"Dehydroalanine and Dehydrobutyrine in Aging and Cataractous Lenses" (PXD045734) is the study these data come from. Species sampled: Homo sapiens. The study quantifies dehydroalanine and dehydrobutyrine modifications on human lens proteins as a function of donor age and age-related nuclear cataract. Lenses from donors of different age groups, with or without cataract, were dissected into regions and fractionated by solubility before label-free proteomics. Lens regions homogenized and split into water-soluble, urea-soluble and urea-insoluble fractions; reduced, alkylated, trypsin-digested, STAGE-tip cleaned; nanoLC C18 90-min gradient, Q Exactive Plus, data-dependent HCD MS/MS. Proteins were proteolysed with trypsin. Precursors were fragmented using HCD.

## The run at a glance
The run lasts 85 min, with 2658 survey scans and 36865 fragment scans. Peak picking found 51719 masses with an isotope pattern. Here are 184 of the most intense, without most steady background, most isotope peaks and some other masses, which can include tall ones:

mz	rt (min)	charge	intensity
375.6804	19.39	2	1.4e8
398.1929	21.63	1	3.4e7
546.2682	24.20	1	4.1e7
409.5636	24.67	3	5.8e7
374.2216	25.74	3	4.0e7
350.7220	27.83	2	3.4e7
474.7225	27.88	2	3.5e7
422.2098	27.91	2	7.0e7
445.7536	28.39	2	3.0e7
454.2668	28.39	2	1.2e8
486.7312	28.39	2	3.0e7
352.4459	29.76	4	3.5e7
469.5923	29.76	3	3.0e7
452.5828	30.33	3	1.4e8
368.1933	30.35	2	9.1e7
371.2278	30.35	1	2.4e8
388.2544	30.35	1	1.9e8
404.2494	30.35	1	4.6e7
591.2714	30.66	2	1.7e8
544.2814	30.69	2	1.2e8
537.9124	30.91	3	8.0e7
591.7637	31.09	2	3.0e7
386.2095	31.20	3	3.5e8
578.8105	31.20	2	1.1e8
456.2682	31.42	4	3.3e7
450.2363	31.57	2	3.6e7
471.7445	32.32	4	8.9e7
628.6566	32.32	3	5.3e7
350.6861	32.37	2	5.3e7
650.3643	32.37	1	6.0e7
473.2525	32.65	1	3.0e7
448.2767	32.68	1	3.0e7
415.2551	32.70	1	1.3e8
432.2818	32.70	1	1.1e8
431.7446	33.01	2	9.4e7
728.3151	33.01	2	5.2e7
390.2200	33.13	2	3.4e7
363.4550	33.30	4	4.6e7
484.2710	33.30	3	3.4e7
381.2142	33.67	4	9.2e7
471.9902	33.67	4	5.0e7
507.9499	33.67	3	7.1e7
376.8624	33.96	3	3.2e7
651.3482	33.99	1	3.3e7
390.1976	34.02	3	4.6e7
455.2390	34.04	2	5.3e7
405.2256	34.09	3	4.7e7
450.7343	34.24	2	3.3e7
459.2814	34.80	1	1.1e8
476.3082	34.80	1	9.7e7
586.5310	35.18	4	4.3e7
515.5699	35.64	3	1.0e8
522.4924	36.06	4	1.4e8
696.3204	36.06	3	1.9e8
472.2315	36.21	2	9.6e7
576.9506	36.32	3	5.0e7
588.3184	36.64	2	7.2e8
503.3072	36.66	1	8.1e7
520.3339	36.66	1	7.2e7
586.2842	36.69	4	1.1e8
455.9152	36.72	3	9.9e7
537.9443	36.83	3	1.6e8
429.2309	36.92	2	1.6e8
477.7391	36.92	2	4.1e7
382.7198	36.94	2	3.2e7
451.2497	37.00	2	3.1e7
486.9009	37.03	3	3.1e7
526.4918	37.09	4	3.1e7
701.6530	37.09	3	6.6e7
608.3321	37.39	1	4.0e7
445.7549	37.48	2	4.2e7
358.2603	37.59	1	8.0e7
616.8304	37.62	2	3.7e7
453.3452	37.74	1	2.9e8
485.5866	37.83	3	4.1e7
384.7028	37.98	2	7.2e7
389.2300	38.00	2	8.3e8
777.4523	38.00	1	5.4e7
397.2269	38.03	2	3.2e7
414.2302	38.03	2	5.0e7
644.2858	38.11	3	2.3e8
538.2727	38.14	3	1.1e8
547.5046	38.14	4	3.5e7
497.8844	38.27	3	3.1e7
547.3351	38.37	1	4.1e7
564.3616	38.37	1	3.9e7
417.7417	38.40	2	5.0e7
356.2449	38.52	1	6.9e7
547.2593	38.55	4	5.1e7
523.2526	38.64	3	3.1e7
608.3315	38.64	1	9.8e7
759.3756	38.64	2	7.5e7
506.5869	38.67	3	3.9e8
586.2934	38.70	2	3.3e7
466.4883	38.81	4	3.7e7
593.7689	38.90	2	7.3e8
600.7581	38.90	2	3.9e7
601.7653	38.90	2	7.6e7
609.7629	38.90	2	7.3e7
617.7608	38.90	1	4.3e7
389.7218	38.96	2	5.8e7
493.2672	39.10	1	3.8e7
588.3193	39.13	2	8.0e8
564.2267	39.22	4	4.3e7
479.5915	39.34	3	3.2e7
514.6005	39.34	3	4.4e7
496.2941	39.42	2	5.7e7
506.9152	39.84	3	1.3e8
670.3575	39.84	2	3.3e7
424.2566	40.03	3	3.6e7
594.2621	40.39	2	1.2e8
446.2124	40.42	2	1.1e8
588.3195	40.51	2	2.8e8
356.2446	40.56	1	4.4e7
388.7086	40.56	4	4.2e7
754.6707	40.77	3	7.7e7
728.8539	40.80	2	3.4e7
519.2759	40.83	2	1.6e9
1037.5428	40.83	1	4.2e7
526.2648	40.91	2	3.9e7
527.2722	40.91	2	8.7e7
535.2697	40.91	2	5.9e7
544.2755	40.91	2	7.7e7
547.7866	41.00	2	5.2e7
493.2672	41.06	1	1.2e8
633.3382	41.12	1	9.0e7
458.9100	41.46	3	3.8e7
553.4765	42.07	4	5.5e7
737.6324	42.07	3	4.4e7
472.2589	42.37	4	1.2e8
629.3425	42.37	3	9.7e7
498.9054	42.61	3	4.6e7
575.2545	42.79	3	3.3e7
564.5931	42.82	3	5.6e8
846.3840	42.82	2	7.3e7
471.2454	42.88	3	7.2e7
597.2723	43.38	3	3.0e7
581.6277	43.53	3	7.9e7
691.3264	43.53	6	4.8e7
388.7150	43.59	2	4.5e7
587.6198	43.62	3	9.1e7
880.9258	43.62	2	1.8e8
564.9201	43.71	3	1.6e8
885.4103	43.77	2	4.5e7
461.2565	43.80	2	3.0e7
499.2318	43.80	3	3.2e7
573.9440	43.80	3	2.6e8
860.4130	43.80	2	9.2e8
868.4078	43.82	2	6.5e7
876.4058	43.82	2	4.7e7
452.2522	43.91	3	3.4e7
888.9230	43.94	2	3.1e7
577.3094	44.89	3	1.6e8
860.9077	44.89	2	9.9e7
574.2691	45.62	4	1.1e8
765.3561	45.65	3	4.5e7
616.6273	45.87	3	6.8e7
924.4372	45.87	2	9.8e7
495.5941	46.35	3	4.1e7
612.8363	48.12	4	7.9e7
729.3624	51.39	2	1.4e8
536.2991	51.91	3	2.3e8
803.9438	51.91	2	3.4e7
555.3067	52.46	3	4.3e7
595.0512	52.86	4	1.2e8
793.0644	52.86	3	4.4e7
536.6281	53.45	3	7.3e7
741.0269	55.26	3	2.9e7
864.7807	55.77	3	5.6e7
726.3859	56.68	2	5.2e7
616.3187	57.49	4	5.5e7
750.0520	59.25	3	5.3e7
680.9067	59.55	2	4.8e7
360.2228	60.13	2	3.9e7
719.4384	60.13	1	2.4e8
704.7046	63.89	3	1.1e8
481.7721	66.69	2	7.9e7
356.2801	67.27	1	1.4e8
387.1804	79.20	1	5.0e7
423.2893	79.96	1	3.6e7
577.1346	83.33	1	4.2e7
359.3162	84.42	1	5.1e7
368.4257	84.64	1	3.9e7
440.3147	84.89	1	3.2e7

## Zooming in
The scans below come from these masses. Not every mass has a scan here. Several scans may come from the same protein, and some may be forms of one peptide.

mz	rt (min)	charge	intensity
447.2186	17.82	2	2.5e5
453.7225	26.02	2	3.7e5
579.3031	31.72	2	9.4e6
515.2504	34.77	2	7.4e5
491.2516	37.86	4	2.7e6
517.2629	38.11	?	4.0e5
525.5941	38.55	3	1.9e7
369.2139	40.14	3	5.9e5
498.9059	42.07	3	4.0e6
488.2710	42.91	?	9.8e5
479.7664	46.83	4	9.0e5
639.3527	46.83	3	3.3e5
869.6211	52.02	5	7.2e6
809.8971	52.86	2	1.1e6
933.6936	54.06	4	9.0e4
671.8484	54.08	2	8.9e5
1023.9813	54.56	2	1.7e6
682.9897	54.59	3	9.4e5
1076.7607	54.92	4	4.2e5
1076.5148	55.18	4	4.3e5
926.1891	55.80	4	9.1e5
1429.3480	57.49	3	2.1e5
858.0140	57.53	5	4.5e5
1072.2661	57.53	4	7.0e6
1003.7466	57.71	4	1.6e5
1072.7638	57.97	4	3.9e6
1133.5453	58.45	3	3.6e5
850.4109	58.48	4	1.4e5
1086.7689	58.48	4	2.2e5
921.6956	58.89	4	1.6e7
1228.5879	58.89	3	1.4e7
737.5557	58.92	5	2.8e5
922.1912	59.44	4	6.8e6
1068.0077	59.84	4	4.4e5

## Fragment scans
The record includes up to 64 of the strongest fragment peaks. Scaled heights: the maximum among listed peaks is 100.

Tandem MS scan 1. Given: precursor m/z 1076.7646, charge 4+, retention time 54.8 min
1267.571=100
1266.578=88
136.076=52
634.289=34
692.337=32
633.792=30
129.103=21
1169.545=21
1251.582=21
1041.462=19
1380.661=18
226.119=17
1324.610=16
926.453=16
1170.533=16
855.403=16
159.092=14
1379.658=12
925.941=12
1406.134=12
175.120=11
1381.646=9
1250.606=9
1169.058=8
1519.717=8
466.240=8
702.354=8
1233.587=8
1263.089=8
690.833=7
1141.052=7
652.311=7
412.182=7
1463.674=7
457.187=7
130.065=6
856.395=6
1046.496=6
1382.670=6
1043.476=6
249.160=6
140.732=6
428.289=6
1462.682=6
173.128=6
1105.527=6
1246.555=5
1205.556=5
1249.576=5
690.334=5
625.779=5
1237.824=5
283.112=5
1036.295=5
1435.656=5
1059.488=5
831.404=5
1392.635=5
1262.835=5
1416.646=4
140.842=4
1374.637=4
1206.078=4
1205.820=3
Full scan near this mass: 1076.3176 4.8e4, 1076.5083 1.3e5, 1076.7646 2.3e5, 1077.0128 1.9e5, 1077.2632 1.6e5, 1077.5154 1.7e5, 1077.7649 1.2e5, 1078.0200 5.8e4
Ions assigned: 175.120 is y1 +R, 466.240 is y3 +YQ, 692.337 is y5 +PE, 855.403 is y6 +Y, 1041.462 is y8 +GE, 1266.578 is y10 +PQ, 633.792 is y10^2+, 1379.658 is y11 +L, 690.334 is y11^2+, 1381.646 is y35^3+, 702.354 is b6, 831.404 is b7 +E, 1046.496 is b10 +GGT, 652.311 is b12^2+ +WA, 925.941 is b16^2+, 1105.527 is b19^2+ +PN(deam)F, 1141.052 is b20^2+ +A, 1324.610 is b23^2+ +GYM(ox), 1406.134 is b24^2+ +Y, 1462.682 is b25^2+ +I, 457.187 is b4-H2O, 226.119 is internal PQ, 412.182 is internal PQGE, 428.289 is internal SIKV, 136.076 is Y immonium, 159.092 is W immonium, 634.289 is y10^2+ isotope, 690.833 is y11^2+ isotope, 1267.571 is y10 isotope, 1380.661 is y11 isotope
Best hit: C(cam)NSIKVEGGTWAVYERPN(deam)FAGYM(ox)YILPQGEYPEYQR picked at isotope +1 [90%]

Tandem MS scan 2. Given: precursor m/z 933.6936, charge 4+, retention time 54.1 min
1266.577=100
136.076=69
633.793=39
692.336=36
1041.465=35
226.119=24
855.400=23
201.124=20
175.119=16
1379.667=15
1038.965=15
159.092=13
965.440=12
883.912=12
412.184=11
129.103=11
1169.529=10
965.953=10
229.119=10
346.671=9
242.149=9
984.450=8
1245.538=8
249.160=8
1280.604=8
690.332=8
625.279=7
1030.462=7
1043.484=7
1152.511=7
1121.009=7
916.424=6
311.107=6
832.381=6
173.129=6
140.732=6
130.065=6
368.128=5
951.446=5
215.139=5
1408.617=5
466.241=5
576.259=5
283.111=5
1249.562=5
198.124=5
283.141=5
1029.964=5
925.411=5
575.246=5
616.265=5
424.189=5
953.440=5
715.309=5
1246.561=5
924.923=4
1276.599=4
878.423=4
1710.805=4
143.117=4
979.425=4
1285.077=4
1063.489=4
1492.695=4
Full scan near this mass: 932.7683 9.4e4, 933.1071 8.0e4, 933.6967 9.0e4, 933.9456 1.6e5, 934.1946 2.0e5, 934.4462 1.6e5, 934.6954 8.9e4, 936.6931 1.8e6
Ions assigned: 175.119 is y1 +R, 466.241 is y3 +YQ, 692.336 is y5 +PE, 346.671 is y5^2+, 855.400 is y6 +Y, 984.450 is y7 +E, 1041.465 is y8 +G, 1169.529 is y9 +Q, 1266.577 is y10 +P, 633.793 is y10^2+, 1379.667 is y11 +L, 690.332 is y11^2+, 1121.009 is y18^2+, 229.119 is b2 +VE, 832.381 is b8, 1280.604 is b11 +YER, 883.912 is b16^2+, 965.440 is b17^2+ +Y, 1038.965 is b18^2+ +M(ox), 1152.511 is y9-NH3, 576.259 is y9-H2O^2+, 1249.562 is y10-NH3, 625.279 is y10-NH3^2+, 715.309 is b7-H2O, 1029.964 is b18-H2O^2+, 1030.462 is b18-NH3^2+, 201.124 is a2, 198.124 is internal PQ-CO, 226.119 is internal PQ, 283.111 is internal YM(ox)-CO, 283.141 is internal PQG, 311.107 is internal YM(ox), 368.128 is internal GYM(ox), 412.184 is internal PQGE, 424.189 is internal M(ox)YI, 575.246 is internal PQGEY, 136.076 is Y immonium, 159.092 is W immonium
Best hit: VEGGTW(diox)AVYERPNFAGYM(ox)YILPQGEYPEYQR [80%]

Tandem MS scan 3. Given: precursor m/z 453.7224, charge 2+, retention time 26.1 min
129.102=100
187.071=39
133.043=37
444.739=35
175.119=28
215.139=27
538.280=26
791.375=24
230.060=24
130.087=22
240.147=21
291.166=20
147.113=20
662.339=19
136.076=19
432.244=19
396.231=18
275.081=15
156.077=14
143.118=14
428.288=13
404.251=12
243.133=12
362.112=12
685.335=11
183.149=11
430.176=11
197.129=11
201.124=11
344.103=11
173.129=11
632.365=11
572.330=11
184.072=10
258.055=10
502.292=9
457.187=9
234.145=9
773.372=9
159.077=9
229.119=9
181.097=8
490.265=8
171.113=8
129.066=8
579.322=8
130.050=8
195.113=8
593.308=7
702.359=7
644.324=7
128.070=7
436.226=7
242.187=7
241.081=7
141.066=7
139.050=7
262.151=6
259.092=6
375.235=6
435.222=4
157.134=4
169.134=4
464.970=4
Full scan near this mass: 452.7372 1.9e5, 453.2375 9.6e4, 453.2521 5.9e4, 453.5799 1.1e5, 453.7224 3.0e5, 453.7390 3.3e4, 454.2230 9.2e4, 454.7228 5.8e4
Ions assigned: 432.244 is y4, 632.365 is y6 +SI, 275.081 is b2 +C(cam)N, 362.112 is b3 +S, 702.359 is b6 +IKV, 187.071 is y2-H2O, 258.055 is b2-NH3, 344.103 is b3-H2O, 457.187 is b4-H2O, 685.335 is b6-NH3, 133.043 is a1
Best hit: C(cam)NSIKVEG [95%]

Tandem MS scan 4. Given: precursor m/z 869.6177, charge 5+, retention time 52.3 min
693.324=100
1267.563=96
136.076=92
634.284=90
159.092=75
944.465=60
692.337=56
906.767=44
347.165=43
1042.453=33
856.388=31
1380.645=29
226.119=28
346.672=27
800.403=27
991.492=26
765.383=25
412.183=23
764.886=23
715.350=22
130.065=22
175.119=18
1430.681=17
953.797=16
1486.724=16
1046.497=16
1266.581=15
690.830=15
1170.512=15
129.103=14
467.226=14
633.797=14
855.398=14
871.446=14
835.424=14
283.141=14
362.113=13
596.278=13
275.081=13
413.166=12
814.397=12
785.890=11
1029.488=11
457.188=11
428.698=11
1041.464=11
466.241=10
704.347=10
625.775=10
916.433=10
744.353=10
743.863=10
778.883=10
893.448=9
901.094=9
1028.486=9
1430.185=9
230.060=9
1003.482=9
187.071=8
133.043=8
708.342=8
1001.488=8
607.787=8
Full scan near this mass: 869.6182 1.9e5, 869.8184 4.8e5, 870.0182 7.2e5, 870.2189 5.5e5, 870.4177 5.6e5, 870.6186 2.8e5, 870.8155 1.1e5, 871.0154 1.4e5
Ions assigned: -
Best hit: unidentified

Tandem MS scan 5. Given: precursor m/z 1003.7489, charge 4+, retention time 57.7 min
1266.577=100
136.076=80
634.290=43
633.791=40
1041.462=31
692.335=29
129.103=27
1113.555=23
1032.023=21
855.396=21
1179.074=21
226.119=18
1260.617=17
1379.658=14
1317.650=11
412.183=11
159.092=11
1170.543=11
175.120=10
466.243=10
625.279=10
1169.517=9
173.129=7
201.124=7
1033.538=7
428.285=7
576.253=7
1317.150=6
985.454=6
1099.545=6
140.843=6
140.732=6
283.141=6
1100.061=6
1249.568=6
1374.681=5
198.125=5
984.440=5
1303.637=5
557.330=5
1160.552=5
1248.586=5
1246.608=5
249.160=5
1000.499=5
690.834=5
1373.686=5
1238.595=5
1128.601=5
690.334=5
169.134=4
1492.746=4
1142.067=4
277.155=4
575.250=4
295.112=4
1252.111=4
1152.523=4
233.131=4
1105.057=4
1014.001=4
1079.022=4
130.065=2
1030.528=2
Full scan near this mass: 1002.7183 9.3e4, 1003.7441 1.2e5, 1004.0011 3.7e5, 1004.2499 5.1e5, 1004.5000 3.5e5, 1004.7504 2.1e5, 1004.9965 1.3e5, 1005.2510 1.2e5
Ions assigned: 175.120 is y1 +R, 466.243 is y3 +YQ, 692.335 is y5 +PE, 855.396 is y6 +Y, 984.440 is y7 +E, 1041.462 is y8 +G, 1169.517 is y9 +Q, 1266.577 is y10 +P, 633.791 is y10^2+, 1379.658 is y11 +L, 690.334 is y11^2+, 1492.746 is y12 +I, 201.124 is b2 +SI, 428.285 is b4 +KV, 557.330 is b5 +E, 1128.601 is b11, 1032.023 is b19^2+, 1113.555 is b20^2+ +Y, 1179.074 is b21^2+ +M, 1260.617 is b22^2+ +Y, 1317.150 is b23^2+ +I, 1373.686 is b24^2+ +L, 576.253 is y9-H2O^2+, 625.279 is y10-NH3^2+, 1170.543 is b21-NH3^2+, 173.129 is a2, 198.125 is internal PQ-CO, 226.119 is internal PQ, 249.160 is internal YI-CO, 277.155 is internal YI, 283.141 is internal PQG, 295.112 is internal YM, 412.183 is internal PQGE, 575.250 is internal PQGEY, 136.076 is Y immonium, 159.092 is W immonium, 634.290 is y10^2+ isotope, 690.834 is y11^2+ isotope, 1317.650 is b23^2+ isotope
Best hit: SIKVEGGTWAVYERPNFAGYMYILPQGEYPEYQR [99%]

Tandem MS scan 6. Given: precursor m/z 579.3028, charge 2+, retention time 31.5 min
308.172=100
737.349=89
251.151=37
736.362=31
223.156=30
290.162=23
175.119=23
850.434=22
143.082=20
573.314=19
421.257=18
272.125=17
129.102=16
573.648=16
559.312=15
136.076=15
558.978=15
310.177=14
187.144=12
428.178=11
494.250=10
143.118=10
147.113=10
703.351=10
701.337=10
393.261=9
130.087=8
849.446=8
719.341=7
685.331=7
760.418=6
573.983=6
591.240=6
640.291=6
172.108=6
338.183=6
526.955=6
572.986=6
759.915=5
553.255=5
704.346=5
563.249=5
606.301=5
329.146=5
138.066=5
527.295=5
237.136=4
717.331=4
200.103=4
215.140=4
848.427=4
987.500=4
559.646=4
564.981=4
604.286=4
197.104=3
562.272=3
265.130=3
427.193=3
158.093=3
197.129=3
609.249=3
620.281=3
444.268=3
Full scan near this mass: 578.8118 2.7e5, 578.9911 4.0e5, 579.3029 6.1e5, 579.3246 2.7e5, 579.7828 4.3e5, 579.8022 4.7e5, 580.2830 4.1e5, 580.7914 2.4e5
Ions assigned: 147.113 is y1 +K, 310.177 is y2 +Y, 640.291 is y6, 737.349 is y7 +P, 850.434 is y8 +L, 987.500 is y9 +H, 494.250 is y9^2+, 308.172 is b3 +AVH, 421.257 is b4 +L, 848.427 is b9, 129.102 is y1-H2O, 130.087 is y1-NH3, 719.341 is y7-H2O, 290.162 is b3-H2O, 143.118 is a2, 393.261 is a4, 223.156 is internal HL-CO, 237.136 is internal VH, 251.151 is internal HL, 428.178 is internal PSGGQ(deam), 591.240 is internal PSGGQ(deam)Y, 136.076 is Y immonium
Best hit: AVHLPSGGQ(deam)YK [95%]

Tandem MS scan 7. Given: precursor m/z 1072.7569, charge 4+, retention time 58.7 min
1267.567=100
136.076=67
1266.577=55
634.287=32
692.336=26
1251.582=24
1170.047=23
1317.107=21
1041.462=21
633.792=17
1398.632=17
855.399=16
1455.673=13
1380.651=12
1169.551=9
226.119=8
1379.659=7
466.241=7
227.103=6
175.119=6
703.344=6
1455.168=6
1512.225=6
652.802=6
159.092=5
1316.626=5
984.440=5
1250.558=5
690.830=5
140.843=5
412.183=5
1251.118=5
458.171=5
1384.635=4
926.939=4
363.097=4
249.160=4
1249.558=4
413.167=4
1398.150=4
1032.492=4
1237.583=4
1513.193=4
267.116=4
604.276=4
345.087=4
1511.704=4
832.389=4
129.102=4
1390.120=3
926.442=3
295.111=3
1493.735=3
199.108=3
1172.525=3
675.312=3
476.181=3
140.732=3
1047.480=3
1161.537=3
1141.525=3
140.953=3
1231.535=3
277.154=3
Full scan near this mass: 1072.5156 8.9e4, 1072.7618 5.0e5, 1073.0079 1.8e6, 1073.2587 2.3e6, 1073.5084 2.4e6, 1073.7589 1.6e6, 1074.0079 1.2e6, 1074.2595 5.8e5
Relative to scan 5, this peptide measures about 276.03 Da heavier. Shared peaks include scan 5's y3, y5, y6, y7, y8, y10, y10^2+ and y11. Shifted by that mass, divided by the ion's charge: scan 5's b19^2+ to 1170.047 (b21^2+ here), b20^2+ to 1251.582 (b22^2+ here), b21^2+ to 1317.107 (b23^2+ here), b22^2+ to 1398.632 (b24^2+ here), b23^2+ to 1455.168 (b25^2+ here).
Ions assigned: 175.119 is y1 +R, 466.241 is y3 +YQ, 692.336 is y5 +PE, 855.399 is y6 +Y, 984.440 is y7 +E, 1041.462 is y8 +G, 1266.577 is y10 +PQ, 633.792 is y10^2+, 1379.659 is y11 +L, 363.097 is b3 +C(cam)N(deam)S, 476.181 is b4 +I, 604.276 is b5 +K, 703.344 is b6 +V, 832.389 is b7 +E, 1047.480 is b10 +GGT, 652.802 is b12^2+ +WA, 926.442 is b16^2+, 1141.525 is b20^2+, 1170.047 is b21^2+ +G, 1251.582 is b22^2+ +Y, 1317.107 is b23^2+ +M, 1398.632 is b24^2+ +Y, 1455.168 is b25^2+ +I, 1511.704 is b26^2+ +L, 675.312 is y5-NH3, 1249.558 is y10-NH3, 345.087 is b3-H2O, 458.171 is b4-H2O, 1161.537 is b21-NH3^2+, 1390.120 is b24-NH3^2+, 199.108 is internal PE-CO, 226.119 is internal PQ, 227.103 is internal PE, 249.160 is internal YI-CO, 267.116 is internal YM-CO, 277.154 is internal YI, 295.111 is internal YM, 412.183 is internal PQGE, 136.076 is Y immonium, 159.092 is W immonium, 926.939 is b16^2+ isotope, 1250.558 is y10-NH3 isotope, 1455.673 is b25^2+ isotope
Best hit: C(cam)N(deam)SIKVEGGTWAVYERPN(deam)FAGYMYILPQGEYPEYQR [98%]

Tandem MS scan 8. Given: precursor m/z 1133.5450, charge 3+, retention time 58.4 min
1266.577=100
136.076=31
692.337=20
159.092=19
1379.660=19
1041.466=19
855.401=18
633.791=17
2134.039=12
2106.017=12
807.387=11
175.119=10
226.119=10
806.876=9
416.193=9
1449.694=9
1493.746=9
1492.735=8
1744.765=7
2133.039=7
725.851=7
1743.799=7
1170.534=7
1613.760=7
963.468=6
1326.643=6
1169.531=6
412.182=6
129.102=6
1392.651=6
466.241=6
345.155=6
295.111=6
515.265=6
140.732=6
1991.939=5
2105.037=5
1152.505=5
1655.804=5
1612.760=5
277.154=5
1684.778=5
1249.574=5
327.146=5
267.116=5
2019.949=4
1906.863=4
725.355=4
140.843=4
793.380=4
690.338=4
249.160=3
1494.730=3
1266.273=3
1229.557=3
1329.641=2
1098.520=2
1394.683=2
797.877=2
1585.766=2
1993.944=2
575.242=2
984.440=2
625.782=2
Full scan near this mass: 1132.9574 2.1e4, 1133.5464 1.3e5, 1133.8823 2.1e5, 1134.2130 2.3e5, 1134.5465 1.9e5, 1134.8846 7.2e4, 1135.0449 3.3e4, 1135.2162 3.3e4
Relative to scan 5, the neutral mass is about 613.35 Da lighter. Shared peaks include that scan's y7, y8, y9, y10, y10^2+, y11, y11^2+ and y12. Shifted by that mass, divided by the ion's charge: scan 5's b19^2+ to 725.355 (b13^2+ here), b20^2+ to 806.876 (b14^2+ here).
Ions assigned: 175.119 is y1 +R, 466.241 is y3 +YQ, 692.337 is y5 +PE, 855.401 is y6 +Y, 984.440 is y7 +E, 1041.466 is y8 +G, 1169.531 is y9 +Q, 1266.577 is y10 +P, 633.791 is y10^2+, 1379.660 is y11 +L, 690.338 is y11^2+, 1492.735 is y12 +I, 1655.804 is y13 +Y, 345.155 is b3 +GTW, 416.193 is b4 +A, 515.265 is b5 +V, 963.468 is b8 +YER, 1449.694 is b13, 725.355 is b13^2+, 1612.760 is b14 +Y, 806.876 is b14^2+, 1743.799 is b15 +M, 1906.863 is b16 +Y, 2019.949 is b17 +I, 2133.039 is b18 +L, 1152.505 is y9-NH3, 327.146 is b3-H2O, 797.877 is b14-H2O^2+, 1991.939 is a17, 2105.037 is a18, 226.119 is internal PQ, 249.160 is internal YI-CO, 267.116 is internal YM-CO, 277.154 is internal YI, 295.111 is internal YM, 412.182 is internal PQGE, 136.076 is Y immonium, 159.092 is W immonium, 725.851 is b13^2+ isotope, 1170.534 is y9 isotope, 1493.746 is y12 isotope, 1613.760 is b14 isotope, 2134.039 is b18 isotope
Best hit: GTWAVYERPNFAGYMYILPQGEYPEYQR [99%]

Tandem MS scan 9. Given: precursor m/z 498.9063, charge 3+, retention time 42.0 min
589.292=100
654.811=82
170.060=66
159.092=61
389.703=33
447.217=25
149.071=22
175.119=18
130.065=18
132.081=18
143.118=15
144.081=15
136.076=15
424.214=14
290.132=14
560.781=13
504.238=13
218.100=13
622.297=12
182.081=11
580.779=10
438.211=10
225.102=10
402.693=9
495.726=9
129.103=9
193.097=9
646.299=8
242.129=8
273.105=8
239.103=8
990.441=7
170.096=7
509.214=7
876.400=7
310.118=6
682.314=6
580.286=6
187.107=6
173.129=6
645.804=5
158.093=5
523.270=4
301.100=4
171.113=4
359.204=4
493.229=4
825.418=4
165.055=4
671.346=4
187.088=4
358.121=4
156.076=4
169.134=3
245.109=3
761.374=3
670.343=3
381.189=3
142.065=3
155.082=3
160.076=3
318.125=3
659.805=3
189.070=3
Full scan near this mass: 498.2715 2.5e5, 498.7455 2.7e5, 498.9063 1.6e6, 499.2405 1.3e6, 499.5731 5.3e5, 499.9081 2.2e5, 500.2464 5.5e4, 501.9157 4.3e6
Ions assigned: 175.119 is y1 +R, 509.214 is y4 +SSC(cam), 622.297 is y5 +L, 389.703 is y6^2+ +R, 447.217 is y7^2+ +D, 504.238 is y8^2+ +N, 560.781 is y9^2+ +L, 589.292 is y10^2+ +G, 654.811 is y11^2+ +M, 318.125 is b2 +WM, 580.779 is b10^2+, 158.093 is y1-NH3, 761.374 is y6-NH3, 381.189 is y6-NH3^2+, 876.400 is y7-NH3, 438.211 is y7-H2O^2+, 990.441 is y8-NH3, 495.726 is y8-NH3^2+, 580.286 is y10-H2O^2+, 645.804 is y11-H2O^2+, 646.299 is y11-NH3^2+, 290.132 is a2, 493.229 is p-NH3^3+, 143.118 is internal GL-CO, 171.113 is internal GL, 189.070 is internal MG, 159.092 is W immonium
Best hit: WMGLNDRLSSC(cam)R [99%]

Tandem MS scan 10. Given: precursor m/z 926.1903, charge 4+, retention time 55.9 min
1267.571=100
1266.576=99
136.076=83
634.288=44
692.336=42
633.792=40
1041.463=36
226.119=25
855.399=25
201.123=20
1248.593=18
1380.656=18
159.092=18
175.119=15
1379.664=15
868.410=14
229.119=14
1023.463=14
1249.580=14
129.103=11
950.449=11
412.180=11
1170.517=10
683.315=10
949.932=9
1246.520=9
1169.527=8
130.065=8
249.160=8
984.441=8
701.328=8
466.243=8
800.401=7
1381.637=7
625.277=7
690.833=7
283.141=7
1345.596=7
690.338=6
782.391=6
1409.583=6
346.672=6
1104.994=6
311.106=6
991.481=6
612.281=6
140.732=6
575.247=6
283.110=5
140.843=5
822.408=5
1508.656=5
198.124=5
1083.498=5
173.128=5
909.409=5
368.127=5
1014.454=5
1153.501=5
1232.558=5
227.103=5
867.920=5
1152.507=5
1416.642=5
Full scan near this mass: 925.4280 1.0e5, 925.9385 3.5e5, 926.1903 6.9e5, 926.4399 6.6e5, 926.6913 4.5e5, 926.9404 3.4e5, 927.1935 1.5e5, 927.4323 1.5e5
Ions assigned: 175.119 is y1 +R, 466.243 is y3 +YQ, 692.336 is y5 +PE, 346.672 is y5^2+, 855.399 is y6 +Y, 984.441 is y7 +E, 1041.463 is y8 +G, 1169.527 is y9 +Q, 1266.576 is y10 +P, 633.792 is y10^2+, 1379.664 is y11 +L, 690.338 is y11^2+, 229.119 is b2 +VE, 701.328 is b7, 800.401 is b8 +V, 1248.593 is b11 +YER, 868.410 is b16^2+, 949.932 is b17^2+ +Y, 1023.463 is b18^2+ +M(ox), 1104.994 is b19^2+ +Y, 1152.507 is y9-NH3, 625.277 is y10-NH3^2+, 612.281 is b6-H2O, 683.315 is b7-H2O, 782.391 is b8-H2O, 1014.454 is b18-H2O^2+, 201.123 is a2, 198.124 is internal PQ-CO, 226.119 is internal PQ, 227.103 is internal PE, 283.110 is internal YM(ox)-CO, 283.141 is internal PQG, 311.106 is internal YM(ox), 368.127 is internal GYM(ox), 412.180 is internal PQGE, 575.247 is internal PQGEY, 136.076 is Y immonium, 159.092 is W immonium, 634.288 is y10^2+ isotope, 690.833 is y11^2+ isotope, 1153.501 is y9-NH3 isotope, 1267.571 is y10 isotope, 1380.656 is y11 isotope
Best hit: VEGGTWAVYERPN(deam)FAGYM(ox)YILPQGEYPEYQR picked at isotope +1 [90%]

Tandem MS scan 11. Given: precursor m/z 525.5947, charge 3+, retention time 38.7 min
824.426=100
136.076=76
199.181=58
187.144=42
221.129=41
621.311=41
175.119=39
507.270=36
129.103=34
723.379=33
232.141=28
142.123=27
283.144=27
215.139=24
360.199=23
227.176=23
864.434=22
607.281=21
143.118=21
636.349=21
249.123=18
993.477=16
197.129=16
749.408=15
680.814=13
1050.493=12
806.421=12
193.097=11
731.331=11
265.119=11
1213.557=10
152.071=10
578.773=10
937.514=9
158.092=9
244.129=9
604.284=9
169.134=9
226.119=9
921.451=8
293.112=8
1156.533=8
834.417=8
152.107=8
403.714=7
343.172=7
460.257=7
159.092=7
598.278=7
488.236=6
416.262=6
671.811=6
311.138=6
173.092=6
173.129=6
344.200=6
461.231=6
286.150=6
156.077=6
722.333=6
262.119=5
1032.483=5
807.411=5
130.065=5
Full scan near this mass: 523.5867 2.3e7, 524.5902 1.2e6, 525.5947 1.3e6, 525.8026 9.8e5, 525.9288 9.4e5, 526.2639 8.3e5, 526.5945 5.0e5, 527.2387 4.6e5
Ions assigned: -
Best hit: none found

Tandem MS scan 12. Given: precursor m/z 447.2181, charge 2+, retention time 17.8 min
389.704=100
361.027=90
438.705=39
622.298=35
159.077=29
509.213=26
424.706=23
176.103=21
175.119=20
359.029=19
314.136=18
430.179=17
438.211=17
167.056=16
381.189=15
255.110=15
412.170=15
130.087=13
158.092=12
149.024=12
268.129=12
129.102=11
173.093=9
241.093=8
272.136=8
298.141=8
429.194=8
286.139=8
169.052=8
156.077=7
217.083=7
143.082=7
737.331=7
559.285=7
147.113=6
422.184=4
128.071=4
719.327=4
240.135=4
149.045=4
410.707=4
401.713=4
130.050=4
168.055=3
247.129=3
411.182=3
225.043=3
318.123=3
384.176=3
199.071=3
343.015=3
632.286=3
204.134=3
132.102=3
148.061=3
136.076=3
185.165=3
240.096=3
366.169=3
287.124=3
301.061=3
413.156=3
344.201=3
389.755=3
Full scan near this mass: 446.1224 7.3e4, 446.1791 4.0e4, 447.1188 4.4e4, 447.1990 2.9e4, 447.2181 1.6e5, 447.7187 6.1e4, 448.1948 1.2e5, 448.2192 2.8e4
Compared with scan 9, this peptide measures about 601.28 Da lighter. The peaks in common include scan 9's y1, y4, y5 and y6^2+.
Ions assigned: 175.119 is y1 +R, 422.184 is y3 +SC(cam), 509.213 is y4 +S, 255.110 is y4^2+, 622.298 is y5 +L, 389.704 is y6^2+ +R, 272.136 is b2 +DR, 559.285 is b5 +LSS, 158.092 is y1-NH3, 318.123 is y2-NH3, 381.189 is y6-NH3^2+, 438.211 is p-H2O^2+, 438.705 is p-NH3^2+
Best hit: DRLSSC(cam)R [99%]

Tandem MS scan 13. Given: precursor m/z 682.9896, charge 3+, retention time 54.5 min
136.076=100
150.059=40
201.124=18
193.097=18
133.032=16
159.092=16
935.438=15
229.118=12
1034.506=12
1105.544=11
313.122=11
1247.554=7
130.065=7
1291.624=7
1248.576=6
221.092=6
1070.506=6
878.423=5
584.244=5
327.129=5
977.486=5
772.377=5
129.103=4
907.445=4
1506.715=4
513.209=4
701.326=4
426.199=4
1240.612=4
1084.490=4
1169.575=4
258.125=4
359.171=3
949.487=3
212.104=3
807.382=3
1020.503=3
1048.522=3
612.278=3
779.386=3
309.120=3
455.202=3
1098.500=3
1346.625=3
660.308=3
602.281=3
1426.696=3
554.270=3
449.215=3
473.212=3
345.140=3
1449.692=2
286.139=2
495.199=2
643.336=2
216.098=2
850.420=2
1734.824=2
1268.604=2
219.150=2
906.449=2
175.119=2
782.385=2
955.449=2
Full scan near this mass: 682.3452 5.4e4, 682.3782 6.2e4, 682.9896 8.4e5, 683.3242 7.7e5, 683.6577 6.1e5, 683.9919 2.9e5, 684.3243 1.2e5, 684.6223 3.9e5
Ions assigned: 150.059 is y1 +M, 313.122 is y2 +Y, 955.449 is y8, 1084.490 is y9 +E, 1247.554 is y10 +Y, 1346.625 is y11 +V, 229.118 is b2 +VE, 286.139 is b3 +G, 701.326 is b7, 1734.824 is b16, 426.199 is b5-H2O, 612.278 is b6-H2O, 782.385 is b8-H2O, 201.124 is a2, 193.097 is internal GY-CO, 212.104 is internal PN, 216.098 is internal GGT, 221.092 is internal GY, 258.125 is internal WA, 345.140 is internal EGGT, 359.171 is internal TWA, 449.215 is internal YER, 136.076 is Y immonium, 159.092 is W immonium
Best hit: VEGGTWAVYERPNFAGYM [99%]

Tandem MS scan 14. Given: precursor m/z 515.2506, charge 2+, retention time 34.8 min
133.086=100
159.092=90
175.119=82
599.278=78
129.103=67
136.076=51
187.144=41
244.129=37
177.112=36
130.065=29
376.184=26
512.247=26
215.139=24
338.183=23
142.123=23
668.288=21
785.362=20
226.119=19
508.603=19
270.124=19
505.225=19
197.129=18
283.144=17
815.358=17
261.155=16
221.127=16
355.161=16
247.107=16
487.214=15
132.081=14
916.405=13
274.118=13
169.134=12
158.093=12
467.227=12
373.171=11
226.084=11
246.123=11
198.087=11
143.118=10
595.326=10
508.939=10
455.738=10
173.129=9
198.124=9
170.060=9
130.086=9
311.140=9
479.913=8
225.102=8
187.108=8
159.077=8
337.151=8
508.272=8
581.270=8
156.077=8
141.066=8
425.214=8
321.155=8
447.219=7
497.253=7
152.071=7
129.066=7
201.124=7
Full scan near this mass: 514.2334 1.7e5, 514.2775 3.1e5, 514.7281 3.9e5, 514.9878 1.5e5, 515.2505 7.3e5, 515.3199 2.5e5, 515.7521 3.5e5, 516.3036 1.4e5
Ions assigned: 261.155 is y2 +KN, 376.184 is y3 +D, 505.225 is y4 +E, 668.288 is y5 +Y, 815.358 is y6 +F, 916.405 is y7 +T, 215.139 is b2 +IT, 244.129 is y2-NH3, 487.214 is y4-H2O, 197.129 is b2-H2O, 187.144 is a2, 355.161 is internal EDK-H2O, 373.171 is internal EDK, 136.076 is Y immonium
Best hit: ITFYEDKN [99%]

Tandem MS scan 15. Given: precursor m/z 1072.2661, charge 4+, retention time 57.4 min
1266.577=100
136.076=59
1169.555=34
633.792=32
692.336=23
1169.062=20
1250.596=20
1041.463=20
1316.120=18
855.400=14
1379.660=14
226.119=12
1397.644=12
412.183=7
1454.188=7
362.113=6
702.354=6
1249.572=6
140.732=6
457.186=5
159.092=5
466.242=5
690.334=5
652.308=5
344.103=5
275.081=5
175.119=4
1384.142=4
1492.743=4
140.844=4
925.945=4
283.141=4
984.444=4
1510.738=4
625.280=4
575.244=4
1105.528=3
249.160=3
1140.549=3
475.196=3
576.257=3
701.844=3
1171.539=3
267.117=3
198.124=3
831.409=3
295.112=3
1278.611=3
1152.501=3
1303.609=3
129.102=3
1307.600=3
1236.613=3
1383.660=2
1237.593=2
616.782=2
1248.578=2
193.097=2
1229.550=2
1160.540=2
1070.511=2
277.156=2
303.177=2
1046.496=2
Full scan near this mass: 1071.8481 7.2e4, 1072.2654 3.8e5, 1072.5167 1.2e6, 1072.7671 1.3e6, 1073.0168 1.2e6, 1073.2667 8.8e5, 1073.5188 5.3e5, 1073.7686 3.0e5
Against scan 7, the neutral mass is about 1.96 Da lighter. Recurring here: scan 7's y3, y5, y6, y7, y8, y10, y10^2+ and y11. Shifted by that mass, divided by the ion's charge: scan 7's b20^2+ to 1140.549, b21^2+ to 1169.062, b22^2+ to 1250.596, b23^2+ to 1316.120, b24^2+ to 1397.644.
Ions assigned: 175.119 is y1 +R, 303.177 is y2 +Q, 466.242 is y3 +Y, 692.336 is y5 +PE, 855.400 is y6 +Y, 984.444 is y7 +E, 1041.463 is y8 +G, 1266.577 is y10 +PQ, 633.792 is y10^2+, 1379.660 is y11 +L, 690.334 is y11^2+, 1492.743 is y12 +I, 275.081 is b2 +C(cam)N, 362.113 is b3 +S, 475.196 is b4 +I, 702.354 is b6 +KV, 831.409 is b7 +E, 1046.496 is b10 +GGT, 1303.609 is b12 +WA, 652.308 is b12^2+, 701.844 is b13^2+ +V, 925.945 is b16^2+ +YER, 1140.549 is b20^2+, 1169.062 is b21^2+ +G, 1250.596 is b22^2+ +Y, 1316.120 is b23^2+ +M, 1397.644 is b24^2+ +Y, 1454.188 is b25^2+ +I, 1510.738 is b26^2+ +L, 1152.501 is y9-NH3, 576.257 is y9-H2O^2+, 625.280 is y10-NH3^2+, 344.103 is b3-H2O, 457.186 is b4-H2O, 1160.540 is b21-NH3^2+, 1307.600 is b23-NH3^2+, 198.124 is internal PQ-CO, 226.119 is internal PQ, 249.160 is internal YI-CO, 267.117 is internal YM-CO, 277.156 is internal YI, 283.141 is internal PQG, 295.112 is internal YM, 412.183 is internal PQGE, 575.244 is internal PQGEY, 136.076 is Y immonium, 159.092 is W immonium, 1169.555 is b21^2+ isotope
Best hit: C(cam)NSIKVEGGTWAVYERPNFAGYMYILPQGEYPEYQR [99%]

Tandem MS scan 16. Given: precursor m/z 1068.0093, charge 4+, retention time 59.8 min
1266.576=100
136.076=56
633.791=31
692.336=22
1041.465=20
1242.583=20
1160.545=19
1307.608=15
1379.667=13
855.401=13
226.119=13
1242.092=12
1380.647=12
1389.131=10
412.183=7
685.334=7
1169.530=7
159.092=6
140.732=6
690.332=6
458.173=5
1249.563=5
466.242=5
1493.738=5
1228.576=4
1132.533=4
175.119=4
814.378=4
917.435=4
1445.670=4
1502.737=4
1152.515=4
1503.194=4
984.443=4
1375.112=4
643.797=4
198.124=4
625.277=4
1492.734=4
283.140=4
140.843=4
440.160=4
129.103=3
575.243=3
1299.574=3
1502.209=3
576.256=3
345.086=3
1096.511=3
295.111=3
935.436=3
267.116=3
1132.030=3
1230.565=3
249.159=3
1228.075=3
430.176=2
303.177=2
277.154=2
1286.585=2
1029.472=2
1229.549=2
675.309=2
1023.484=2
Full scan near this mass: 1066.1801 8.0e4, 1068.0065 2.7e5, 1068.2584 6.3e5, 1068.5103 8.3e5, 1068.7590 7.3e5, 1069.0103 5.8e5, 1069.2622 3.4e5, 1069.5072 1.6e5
Against scan 15, this peptide measures about 17.03 Da lighter. Shared peaks include that scan's y6, y7, y8, y10, y10^2+, y11, y11^2+ and y12. Shifted by that mass: scan 15's b3 to 345.086, b4 to 458.173, b6 to 685.334, b7 to 814.378, b10 to 1029.472.
Ions assigned: 175.119 is y1 +R, 303.177 is y2 +Q, 466.242 is y3 +Y, 692.336 is y5 +PE, 855.401 is y6 +Y, 984.443 is y7 +E, 1041.465 is y8 +G, 1169.530 is y9 +Q, 1266.576 is y10 +P, 633.791 is y10^2+, 1379.667 is y11 +L, 690.332 is y11^2+, 1492.734 is y12 +I, 1228.576 is y31^3+, 345.086 is b3 +C(cam)N(-nh3)S, 458.173 is b4 +I, 685.334 is b6 +KV, 814.378 is b7 +E, 1029.472 is b10 +GGT, 1286.585 is b12 +WA, 643.797 is b12^2+, 917.435 is b16^2+, 1096.511 is b19^2+ +PNF, 1132.030 is b20^2+ +A, 1160.545 is b21^2+ +G, 1307.608 is b23^2+ +YM, 1389.131 is b24^2+ +Y, 1445.670 is b25^2+ +I, 1502.209 is b26^2+ +L, 675.309 is y5-NH3, 576.256 is y9-H2O^2+, 625.277 is y10-NH3^2+, 440.160 is b4-H2O, 430.176 is a4, 198.124 is internal PQ-CO, 226.119 is internal PQ, 249.159 is internal YI-CO, 267.116 is internal YM-CO, 277.154 is internal YI, 283.140 is internal PQG, 295.111 is internal YM, 412.183 is internal PQGE, 575.243 is internal PQGEY, 136.076 is Y immonium, 159.092 is W immonium, 1132.533 is b20^2+ isotope, 1493.738 is y12 isotope
Best hit: C(cam)N(-nh3)SIKVEGGTWAVYERPNFAGYMYILPQGEYPEYQR [70%]

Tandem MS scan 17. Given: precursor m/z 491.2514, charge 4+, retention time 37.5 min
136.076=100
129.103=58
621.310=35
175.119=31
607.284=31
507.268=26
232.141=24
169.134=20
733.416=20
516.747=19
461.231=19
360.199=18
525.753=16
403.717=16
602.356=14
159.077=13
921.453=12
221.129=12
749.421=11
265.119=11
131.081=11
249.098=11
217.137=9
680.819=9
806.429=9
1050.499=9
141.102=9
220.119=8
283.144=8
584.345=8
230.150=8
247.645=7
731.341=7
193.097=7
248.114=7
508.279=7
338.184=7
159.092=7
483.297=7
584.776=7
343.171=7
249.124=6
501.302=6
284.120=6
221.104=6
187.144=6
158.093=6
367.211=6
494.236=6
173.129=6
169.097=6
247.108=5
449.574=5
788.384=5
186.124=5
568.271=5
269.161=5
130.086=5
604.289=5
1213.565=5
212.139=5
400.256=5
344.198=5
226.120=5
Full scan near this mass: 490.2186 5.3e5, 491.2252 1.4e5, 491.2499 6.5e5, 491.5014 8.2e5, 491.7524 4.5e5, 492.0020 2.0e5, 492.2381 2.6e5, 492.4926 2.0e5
Ions assigned: 175.119 is y1 +R, 232.141 is y2 +G, 360.199 is y3 +Q, 507.268 is y4 +F, 621.310 is y5 +N, 806.429 is y6 +K(cam), 403.717 is y6^2+, 921.453 is y7 +D, 461.231 is y7^2+, 1050.499 is y8 +E, 525.753 is y8^2+, 1213.565 is y9 +Y, 607.284 is y9^2+, 680.819 is y10^2+ +F, 731.341 is y11^2+ +T, 159.077 is b2 +TG, 501.302 is b5 +TKI, 602.356 is b6 +T, 749.421 is b7 +F, 158.093 is y1-NH3, 343.171 is y3-NH3, 604.289 is y5-NH3, 516.747 is y8-H2O^2+, 483.297 is b5-H2O, 584.345 is b6-H2O, 131.081 is a2, 212.139 is internal TK-H2O, 221.129 is internal TF-CO, 230.150 is internal TK, 249.124 is internal TF, 400.256 is internal GTKI, 136.076 is Y immonium
Best hit: TGTKITFYEDK(cam)NFQGR [90%]

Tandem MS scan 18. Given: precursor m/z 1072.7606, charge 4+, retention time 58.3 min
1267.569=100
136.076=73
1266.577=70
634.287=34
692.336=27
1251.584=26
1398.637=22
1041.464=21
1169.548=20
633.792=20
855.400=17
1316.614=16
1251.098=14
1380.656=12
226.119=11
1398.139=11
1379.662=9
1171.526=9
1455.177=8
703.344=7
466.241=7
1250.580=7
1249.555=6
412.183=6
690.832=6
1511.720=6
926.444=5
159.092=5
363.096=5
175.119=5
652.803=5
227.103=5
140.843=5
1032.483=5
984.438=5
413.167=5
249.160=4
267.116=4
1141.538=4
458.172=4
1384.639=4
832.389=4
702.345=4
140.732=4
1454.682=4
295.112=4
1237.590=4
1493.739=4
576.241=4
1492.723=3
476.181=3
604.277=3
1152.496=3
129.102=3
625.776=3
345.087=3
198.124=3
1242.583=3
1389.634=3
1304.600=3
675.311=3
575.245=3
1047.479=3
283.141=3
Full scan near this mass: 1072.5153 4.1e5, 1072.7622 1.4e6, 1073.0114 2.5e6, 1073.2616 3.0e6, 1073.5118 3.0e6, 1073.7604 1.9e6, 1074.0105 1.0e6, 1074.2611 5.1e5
Same precursor as scan 7 and at about the same time. Recurring here: scan 7's y3, y5, y6, y7, y8, y10, y10^2+ and y11.
Ions assigned: 175.119 is y1 +R, 466.241 is y3 +YQ, 692.336 is y5 +PE, 855.400 is y6 +Y, 984.438 is y7 +E, 1041.464 is y8 +G, 1266.577 is y10 +PQ, 633.792 is y10^2+, 1379.662 is y11 +L, 1492.723 is y12 +I, 363.096 is b3 +C(cam)N(deam)S, 476.181 is b4 +I, 604.277 is b5 +K, 703.344 is b6 +V, 832.389 is b7 +E, 1047.479 is b10 +GGT, 1304.600 is b12 +WA, 652.803 is b12^2+, 702.345 is b13^2+ +V, 926.444 is b16^2+ +YER, 1032.483 is b18^2+ +PN(deam), 1141.538 is b20^2+ +FA, 1251.584 is b22^2+ +GY, 1398.637 is b24^2+ +MY, 1455.177 is b25^2+ +I, 1511.720 is b26^2+ +L, 675.311 is y5-NH3, 1152.496 is y9-NH3, 1249.555 is y10-NH3, 345.087 is b3-H2O, 458.172 is b4-H2O, 1242.583 is b22-H2O^2+, 1389.634 is b24-H2O^2+, 198.124 is internal PQ-CO, 226.119 is internal PQ, 227.103 is internal PE, 267.116 is internal YM-CO, 283.141 is internal PQG, 295.112 is internal YM, 412.183 is internal PQGE, 575.245 is internal PQGEY, 136.076 is Y immonium, 159.092 is W immonium, 1380.656 is y11 isotope, 1493.739 is y12 isotope
Best hit: C(cam)N(deam)SIKVEGGTWAVYERPN(deam)FAGYMYILPQGEYPEYQR [50%]; C(cam)N(deam)SIKVEGGTWAVYERPNFAGYMYILPQGEYPEYQR picked at isotope +1 [45%]

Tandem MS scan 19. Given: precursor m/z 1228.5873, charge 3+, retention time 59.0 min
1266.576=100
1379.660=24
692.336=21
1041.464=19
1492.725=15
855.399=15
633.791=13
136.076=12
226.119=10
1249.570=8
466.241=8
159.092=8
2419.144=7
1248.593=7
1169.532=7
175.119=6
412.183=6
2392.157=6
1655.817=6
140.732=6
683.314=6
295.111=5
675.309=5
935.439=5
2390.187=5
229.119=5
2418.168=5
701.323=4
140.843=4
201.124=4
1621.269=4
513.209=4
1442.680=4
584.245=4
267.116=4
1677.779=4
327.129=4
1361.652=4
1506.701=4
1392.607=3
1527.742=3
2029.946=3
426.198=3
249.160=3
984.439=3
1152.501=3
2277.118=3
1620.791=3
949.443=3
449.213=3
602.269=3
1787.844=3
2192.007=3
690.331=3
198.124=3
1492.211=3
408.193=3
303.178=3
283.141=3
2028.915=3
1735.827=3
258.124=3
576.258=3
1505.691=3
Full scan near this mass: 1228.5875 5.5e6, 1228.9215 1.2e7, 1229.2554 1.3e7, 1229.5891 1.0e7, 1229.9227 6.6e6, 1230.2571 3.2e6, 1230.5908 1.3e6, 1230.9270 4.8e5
Relative to scan 8, the neutral mass is about 285.13 Da heavier. The peaks in common include scan 8's y8, y9, y10, y10^2+, y11, y11^2+, y12 and y13. Shifted by that mass, divided by the ion's charge: scan 8's b4 to 701.323 (b7 here), b8 to 1248.593 (b11 here), b14^2+ to 949.443 (b17^2+ here), b15 to 2028.915 (b18 here), b16 to 2192.007 (b19 here).
Ions assigned: 175.119 is y1 +R, 303.178 is y2 +Q, 466.241 is y3 +Y, 692.336 is y5 +PE, 855.399 is y6 +Y, 984.439 is y7 +E, 1041.464 is y8 +G, 1169.532 is y9 +Q, 1266.576 is y10 +P, 633.791 is y10^2+, 1379.660 is y11 +L, 690.331 is y11^2+, 1492.725 is y12 +I, 1655.817 is y13 +Y, 1442.680 is y23^2+, 1492.211 is y24^2+ +V, 1527.742 is y25^2+ +A, 1620.791 is y26^2+ +W, 229.119 is b2 +VE, 701.323 is b7, 1248.593 is b11, 1677.779 is b15, 949.443 is b17^2+ +GY, 2028.915 is b18 +M, 2192.007 is b19 +Y, 2418.168 is b21 +IL, 449.213 is y3-NH3, 675.309 is y5-NH3, 1152.501 is y9-NH3, 576.258 is y9-H2O^2+, 1249.570 is y10-NH3, 1361.652 is y11-H2O, 2419.144 is y20-NH3, 426.198 is b5-H2O, 683.314 is b7-H2O, 201.124 is a2, 198.124 is internal PQ-CO, 226.119 is internal PQ, 258.124 is internal WA, 267.116 is internal YM-CO, 283.141 is internal PQG, 295.111 is internal YM, 408.193 is internal MYI, 412.183 is internal PQGE, 136.076 is Y immonium, 159.092 is W immonium
Best hit: VEGGTWAVYERPNFAGYMYILPQGEYPEYQR [99%]

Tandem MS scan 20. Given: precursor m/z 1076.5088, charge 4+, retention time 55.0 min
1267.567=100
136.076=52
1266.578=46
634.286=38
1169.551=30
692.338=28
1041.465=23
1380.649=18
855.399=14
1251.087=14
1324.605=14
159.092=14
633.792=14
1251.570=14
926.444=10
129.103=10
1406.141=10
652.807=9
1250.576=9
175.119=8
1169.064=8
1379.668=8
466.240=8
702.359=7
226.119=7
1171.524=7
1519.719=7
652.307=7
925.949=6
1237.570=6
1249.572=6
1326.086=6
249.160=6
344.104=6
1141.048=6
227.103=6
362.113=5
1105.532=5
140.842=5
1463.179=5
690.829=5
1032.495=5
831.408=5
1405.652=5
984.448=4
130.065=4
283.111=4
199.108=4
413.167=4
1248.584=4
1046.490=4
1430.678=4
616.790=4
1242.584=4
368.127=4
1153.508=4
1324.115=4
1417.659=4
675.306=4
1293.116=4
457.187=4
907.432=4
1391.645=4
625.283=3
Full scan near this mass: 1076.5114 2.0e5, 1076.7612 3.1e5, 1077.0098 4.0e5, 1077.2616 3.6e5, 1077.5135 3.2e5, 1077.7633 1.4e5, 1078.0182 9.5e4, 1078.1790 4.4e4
Against scan 7, the neutral mass is about 15.01 Da heavier. Shared peaks include that scan's y3, y5, y6, y7, y8, y10, y10^2+ and y11. Shifted by that mass, divided by the ion's charge: scan 7's b23^2+ to 1324.605, b24^2+ to 1406.141.
Ions assigned: 175.119 is y1 +R, 466.240 is y3 +YQ, 692.338 is y5 +PE, 855.399 is y6 +Y, 984.448 is y7 +E, 1041.465 is y8 +G, 1266.578 is y10 +PQ, 633.792 is y10^2+, 1379.668 is y11 +L, 362.113 is b3 +C(cam)NS, 702.359 is b6 +IKV, 831.408 is b7 +E, 1046.490 is b10 +GGT, 616.790 is b11^2+ +W, 652.307 is b12^2+ +A, 925.949 is b16^2+, 1105.532 is b19^2+ +PN(deam)F, 1141.048 is b20^2+ +A, 1169.551 is b21^2+ +G, 1251.087 is b22^2+ +Y, 1324.605 is b23^2+ +M(ox), 1406.141 is b24^2+ +Y, 675.306 is y5-NH3, 1248.584 is y10-H2O, 1249.572 is y10-NH3, 625.283 is y10-NH3^2+, 344.104 is b3-H2O, 457.187 is b4-H2O, 1242.584 is b22-NH3^2+, 199.108 is internal PE-CO, 226.119 is internal PQ, 227.103 is internal PE, 368.127 is internal GYM(ox), 136.076 is Y immonium, 159.092 is W immonium, 652.807 is b12^2+ isotope, 926.444 is b16^2+ isotope, 1250.576 is y10-NH3 isotope
Best hit: C(cam)NSIKVEGGTWAVYERPN(deam)FAGYM(ox)YILPQGEYPEYQR [85%]

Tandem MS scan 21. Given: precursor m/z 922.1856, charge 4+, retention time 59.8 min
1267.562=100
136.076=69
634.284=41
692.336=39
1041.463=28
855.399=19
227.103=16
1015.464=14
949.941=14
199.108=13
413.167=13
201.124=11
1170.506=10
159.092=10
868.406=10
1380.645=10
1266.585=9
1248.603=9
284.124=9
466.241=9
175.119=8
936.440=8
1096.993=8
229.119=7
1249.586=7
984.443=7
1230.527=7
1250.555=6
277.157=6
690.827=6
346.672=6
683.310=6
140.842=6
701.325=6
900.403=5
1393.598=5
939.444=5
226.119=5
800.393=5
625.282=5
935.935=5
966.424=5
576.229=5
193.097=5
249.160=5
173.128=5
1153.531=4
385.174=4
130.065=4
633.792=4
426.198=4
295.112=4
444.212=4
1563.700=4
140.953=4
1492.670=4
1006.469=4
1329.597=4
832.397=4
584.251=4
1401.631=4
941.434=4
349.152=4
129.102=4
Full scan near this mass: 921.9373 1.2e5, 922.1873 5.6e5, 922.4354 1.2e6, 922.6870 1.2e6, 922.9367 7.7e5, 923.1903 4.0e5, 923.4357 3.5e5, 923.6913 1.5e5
Compared with scan 19, the neutral mass is about 1.97 Da heavier. The peaks in common include scan 19's b7, b11, y1, y3, y5, y6, y7 and y8.
Ions assigned: 175.119 is y1 +R, 466.241 is y3 +YQ, 692.336 is y5 +PE, 346.672 is y5^2+, 855.399 is y6 +Y, 984.443 is y7 +E, 1041.463 is y8 +G, 1170.506 is y9 +Q(deam), 1267.562 is y10 +P, 634.284 is y10^2+, 1380.645 is y11 +L, 690.827 is y11^2+, 229.119 is b2 +VE, 444.212 is b5 +GGT, 701.325 is b7 +WA, 800.393 is b8 +V, 1248.603 is b11 +YER, 868.406 is b16^2+, 949.941 is b17^2+ +Y, 1015.464 is b18^2+ +M, 1096.993 is b19^2+ +Y, 1153.531 is b20^2+ +I, 966.424 is y7-H2O, 625.282 is y10-H2O^2+, 426.198 is b5-H2O, 683.310 is b7-H2O, 941.434 is b17-NH3^2+, 1249.586 is b22-H2O^2+, 201.124 is a2, 199.108 is internal PQ(deam)-CO, 227.103 is internal PQ(deam), 249.160 is internal YI-CO, 277.157 is internal YI, 284.124 is internal PQ(deam)G, 295.112 is internal YM, 413.167 is internal PQ(deam)GE, 576.229 is internal PQ(deam)GEY, 136.076 is Y immonium, 159.092 is W immonium
Best hit: VEGGTWAVYERPN(deam)FAGYMYILPQ(deam)GEYPEYQR [85%]

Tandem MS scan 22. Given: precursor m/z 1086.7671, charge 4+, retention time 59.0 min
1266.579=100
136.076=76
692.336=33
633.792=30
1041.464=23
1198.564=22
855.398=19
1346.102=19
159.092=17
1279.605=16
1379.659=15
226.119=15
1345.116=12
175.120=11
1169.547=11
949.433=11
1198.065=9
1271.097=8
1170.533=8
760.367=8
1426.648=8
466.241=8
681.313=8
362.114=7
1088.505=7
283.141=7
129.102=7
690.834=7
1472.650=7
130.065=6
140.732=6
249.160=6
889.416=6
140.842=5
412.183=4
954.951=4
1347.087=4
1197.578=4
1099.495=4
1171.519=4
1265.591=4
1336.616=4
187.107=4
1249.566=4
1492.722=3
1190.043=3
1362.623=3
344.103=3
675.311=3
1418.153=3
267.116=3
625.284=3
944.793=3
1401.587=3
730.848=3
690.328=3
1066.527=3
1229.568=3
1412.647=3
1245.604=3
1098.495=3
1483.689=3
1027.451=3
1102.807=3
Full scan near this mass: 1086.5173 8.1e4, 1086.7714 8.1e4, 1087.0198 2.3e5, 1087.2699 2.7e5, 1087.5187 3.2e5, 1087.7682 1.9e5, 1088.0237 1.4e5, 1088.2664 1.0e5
Compared with scan 15, the neutral mass is about 58.00 Da heavier. Shared peaks include that scan's y3, y5, y6, y8, y10, y10^2+, y11 and y11^2+. Shifted by that mass, divided by the ion's charge: that scan's b6 to 760.367, b7 to 889.416, b12^2+ to 681.313, b13^2+ to 730.848, b16^2+ to 954.951.
Ions assigned: 175.120 is y1 +R, 466.241 is y3 +YQ, 692.336 is y5 +PE, 855.398 is y6 +Y, 1041.464 is y8 +GE, 1266.579 is y10 +PQ, 633.792 is y10^2+, 1379.659 is y11 +L, 690.328 is y11^2+, 362.114 is b3 +C(cam)NS, 760.367 is b6 +IK(cm)V, 889.416 is b7 +E, 681.313 is b12^2+, 730.848 is b13^2+ +V, 954.951 is b16^2+ +YER, 1169.547 is b20^2+, 1198.065 is b21^2+ +G, 1279.605 is b22^2+ +Y, 1345.116 is b23^2+ +M, 1426.648 is b24^2+ +Y, 675.311 is y5-NH3, 625.284 is y10-NH3^2+, 1362.623 is y11-NH3, 1483.689 is y24-NH3^2+, 344.103 is b3-H2O, 226.119 is internal PQ, 283.141 is internal PQG, 412.183 is internal PQGE, 136.076 is Y immonium, 159.092 is W immonium, 1198.564 is b21^2+ isotope
Best hit: C(cam)NSIK(cm)VEGGTWAVYERPNFAGYMYILPQGEYPEYQR [70%]

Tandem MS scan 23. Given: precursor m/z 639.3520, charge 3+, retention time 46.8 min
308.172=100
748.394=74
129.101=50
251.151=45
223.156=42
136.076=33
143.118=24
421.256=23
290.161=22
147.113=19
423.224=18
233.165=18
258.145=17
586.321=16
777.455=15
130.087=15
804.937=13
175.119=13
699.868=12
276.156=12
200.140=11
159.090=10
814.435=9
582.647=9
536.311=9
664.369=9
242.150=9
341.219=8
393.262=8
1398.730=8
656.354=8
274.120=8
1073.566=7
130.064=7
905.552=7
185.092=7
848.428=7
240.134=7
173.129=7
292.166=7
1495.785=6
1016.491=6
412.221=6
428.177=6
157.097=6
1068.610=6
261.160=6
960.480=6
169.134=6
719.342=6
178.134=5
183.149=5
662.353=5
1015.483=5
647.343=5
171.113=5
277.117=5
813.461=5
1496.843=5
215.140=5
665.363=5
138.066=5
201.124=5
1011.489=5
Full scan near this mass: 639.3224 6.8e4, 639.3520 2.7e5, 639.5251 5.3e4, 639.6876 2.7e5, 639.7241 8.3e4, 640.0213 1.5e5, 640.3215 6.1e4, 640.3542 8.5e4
Relative to scan 6, the neutral mass is about 758.44 Da heavier. Shared peaks include that scan's b3, b4, b9 and y1. Shifted by that mass: scan 6's y2 to 1068.610 (y8 here), y6 to 1398.730 (y12 here), y7 to 1495.785 (y13 here).
Ions assigned: 147.113 is y1 +K, 276.156 is y2 +E, 423.224 is y3 +F, 536.311 is y4 +I, 664.369 is y5 +Q, 777.455 is y6 +I, 905.552 is y7 +K, 1068.610 is y8 +Y, 656.354 is y11^2+ +GGQ(deam), 1398.730 is y12 +S, 699.868 is y12^2+, 1495.785 is y13 +P, 748.394 is y13^2+, 804.937 is y14^2+ +L, 582.647 is y15^3+ +H, 171.113 is b2 +AV, 308.172 is b3 +H, 421.256 is b4 +L, 848.428 is b9, 1011.489 is b10 +Y, 129.101 is y1-H2O, 130.087 is y1-NH3, 258.145 is y2-H2O, 647.343 is y5-NH3, 290.161 is b3-H2O, 143.118 is a2, 393.262 is a4, 157.097 is internal PS-CO, 185.092 is internal PS, 223.156 is internal HL-CO, 233.165 is internal IF-CO, 242.150 is internal IQ, 251.151 is internal HL, 261.160 is internal IF, 277.117 is internal FE, 292.166 is internal YK, 428.177 is internal PSGGQ(deam), 136.076 is Y immonium
Best hit: AVHLPSGGQ(deam)YKIQIFEK [95%]

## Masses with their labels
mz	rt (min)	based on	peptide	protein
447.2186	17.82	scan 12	DRLSSC(cam)R	CRYGS
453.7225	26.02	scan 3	C(cam)NSIKVEG	CRYGS
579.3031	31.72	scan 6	AVHLPSGGQ(deam)YK	CRYGS
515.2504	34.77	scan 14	ITFYEDKN	CRYGS
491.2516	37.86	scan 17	TGTKITFYEDK(cam)NFQGR	CRYGS
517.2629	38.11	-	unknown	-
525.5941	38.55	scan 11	unknown	-
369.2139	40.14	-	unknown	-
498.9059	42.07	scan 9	WMGLNDRLSSC(cam)R	CRYGS
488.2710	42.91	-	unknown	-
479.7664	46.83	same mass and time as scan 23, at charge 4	AVHLPSGGQ(deam)YKIQIFEK	CRYGS
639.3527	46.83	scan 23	AVHLPSGGQ(deam)YKIQIFEK	CRYGS
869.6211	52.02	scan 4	unknown	-
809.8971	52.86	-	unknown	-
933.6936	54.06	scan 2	VEGGTW(diox)AVYERPNFAGYM(ox)YILPQGEYPEYQR (uncertain)	CRYGS, if the peptide is right
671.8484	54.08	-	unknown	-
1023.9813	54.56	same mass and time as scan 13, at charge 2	VEGGTWAVYERPNFAGYM	CRYGS
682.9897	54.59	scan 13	VEGGTWAVYERPNFAGYM	CRYGS
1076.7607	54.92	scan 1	C(cam)NSIKVEGGTWAVYERPN(deam)FAGYM(ox)YILPQGEYPEYQR picked at isotope +1	CRYGS
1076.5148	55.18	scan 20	C(cam)NSIKVEGGTWAVYERPN(deam)FAGYM(ox)YILPQGEYPEYQR	CRYGS
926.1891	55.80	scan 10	VEGGTWAVYERPN(deam)FAGYM(ox)YILPQGEYPEYQR picked at isotope +1	CRYGS
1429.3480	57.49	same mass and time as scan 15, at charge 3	C(cam)NSIKVEGGTWAVYERPNFAGYMYILPQGEYPEYQR	CRYGS
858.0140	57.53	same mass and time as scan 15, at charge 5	C(cam)NSIKVEGGTWAVYERPNFAGYMYILPQGEYPEYQR	CRYGS
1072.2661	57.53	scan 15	C(cam)NSIKVEGGTWAVYERPNFAGYMYILPQGEYPEYQR	CRYGS
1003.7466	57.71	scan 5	SIKVEGGTWAVYERPNFAGYMYILPQGEYPEYQR	CRYGS
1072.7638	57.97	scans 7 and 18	C(cam)N(deam)SIKVEGGTWAVYERPN(deam)FAGYMYILPQGEYPEYQR	CRYGS
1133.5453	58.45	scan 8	GTWAVYERPNFAGYMYILPQGEYPEYQR	CRYGS
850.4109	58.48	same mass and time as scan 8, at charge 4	GTWAVYERPNFAGYMYILPQGEYPEYQR	CRYGS
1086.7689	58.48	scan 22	C(cam)NSIK(cm)VEGGTWAVYERPNFAGYMYILPQGEYPEYQR (uncertain)	CRYGS, if the peptide is right
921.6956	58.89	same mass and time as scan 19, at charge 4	VEGGTWAVYERPNFAGYMYILPQGEYPEYQR	CRYGS
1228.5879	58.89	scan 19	VEGGTWAVYERPNFAGYMYILPQGEYPEYQR	CRYGS
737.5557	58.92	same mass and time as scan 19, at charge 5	VEGGTWAVYERPNFAGYMYILPQGEYPEYQR	CRYGS
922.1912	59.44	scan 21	VEGGTWAVYERPN(deam)FAGYMYILPQ(deam)GEYPEYQR	CRYGS
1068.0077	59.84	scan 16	C(cam)N(-nh3)SIKVEGGTWAVYERPNFAGYMYILPQGEYPEYQR (uncertain)	CRYGS, if the peptide is right

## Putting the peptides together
- Scans 1, 3, 5, 6, 7, 8, 9, 10, 12, 13, 14, 15, 17, 18, 19, 20, 21 and 23: 12 peptides of Gamma-crystallin S (CRYGS, P22914). These scans cover residues 4-19 and 37-101 of its 178 residues. Scans 2, 16 and 22 may belong here too.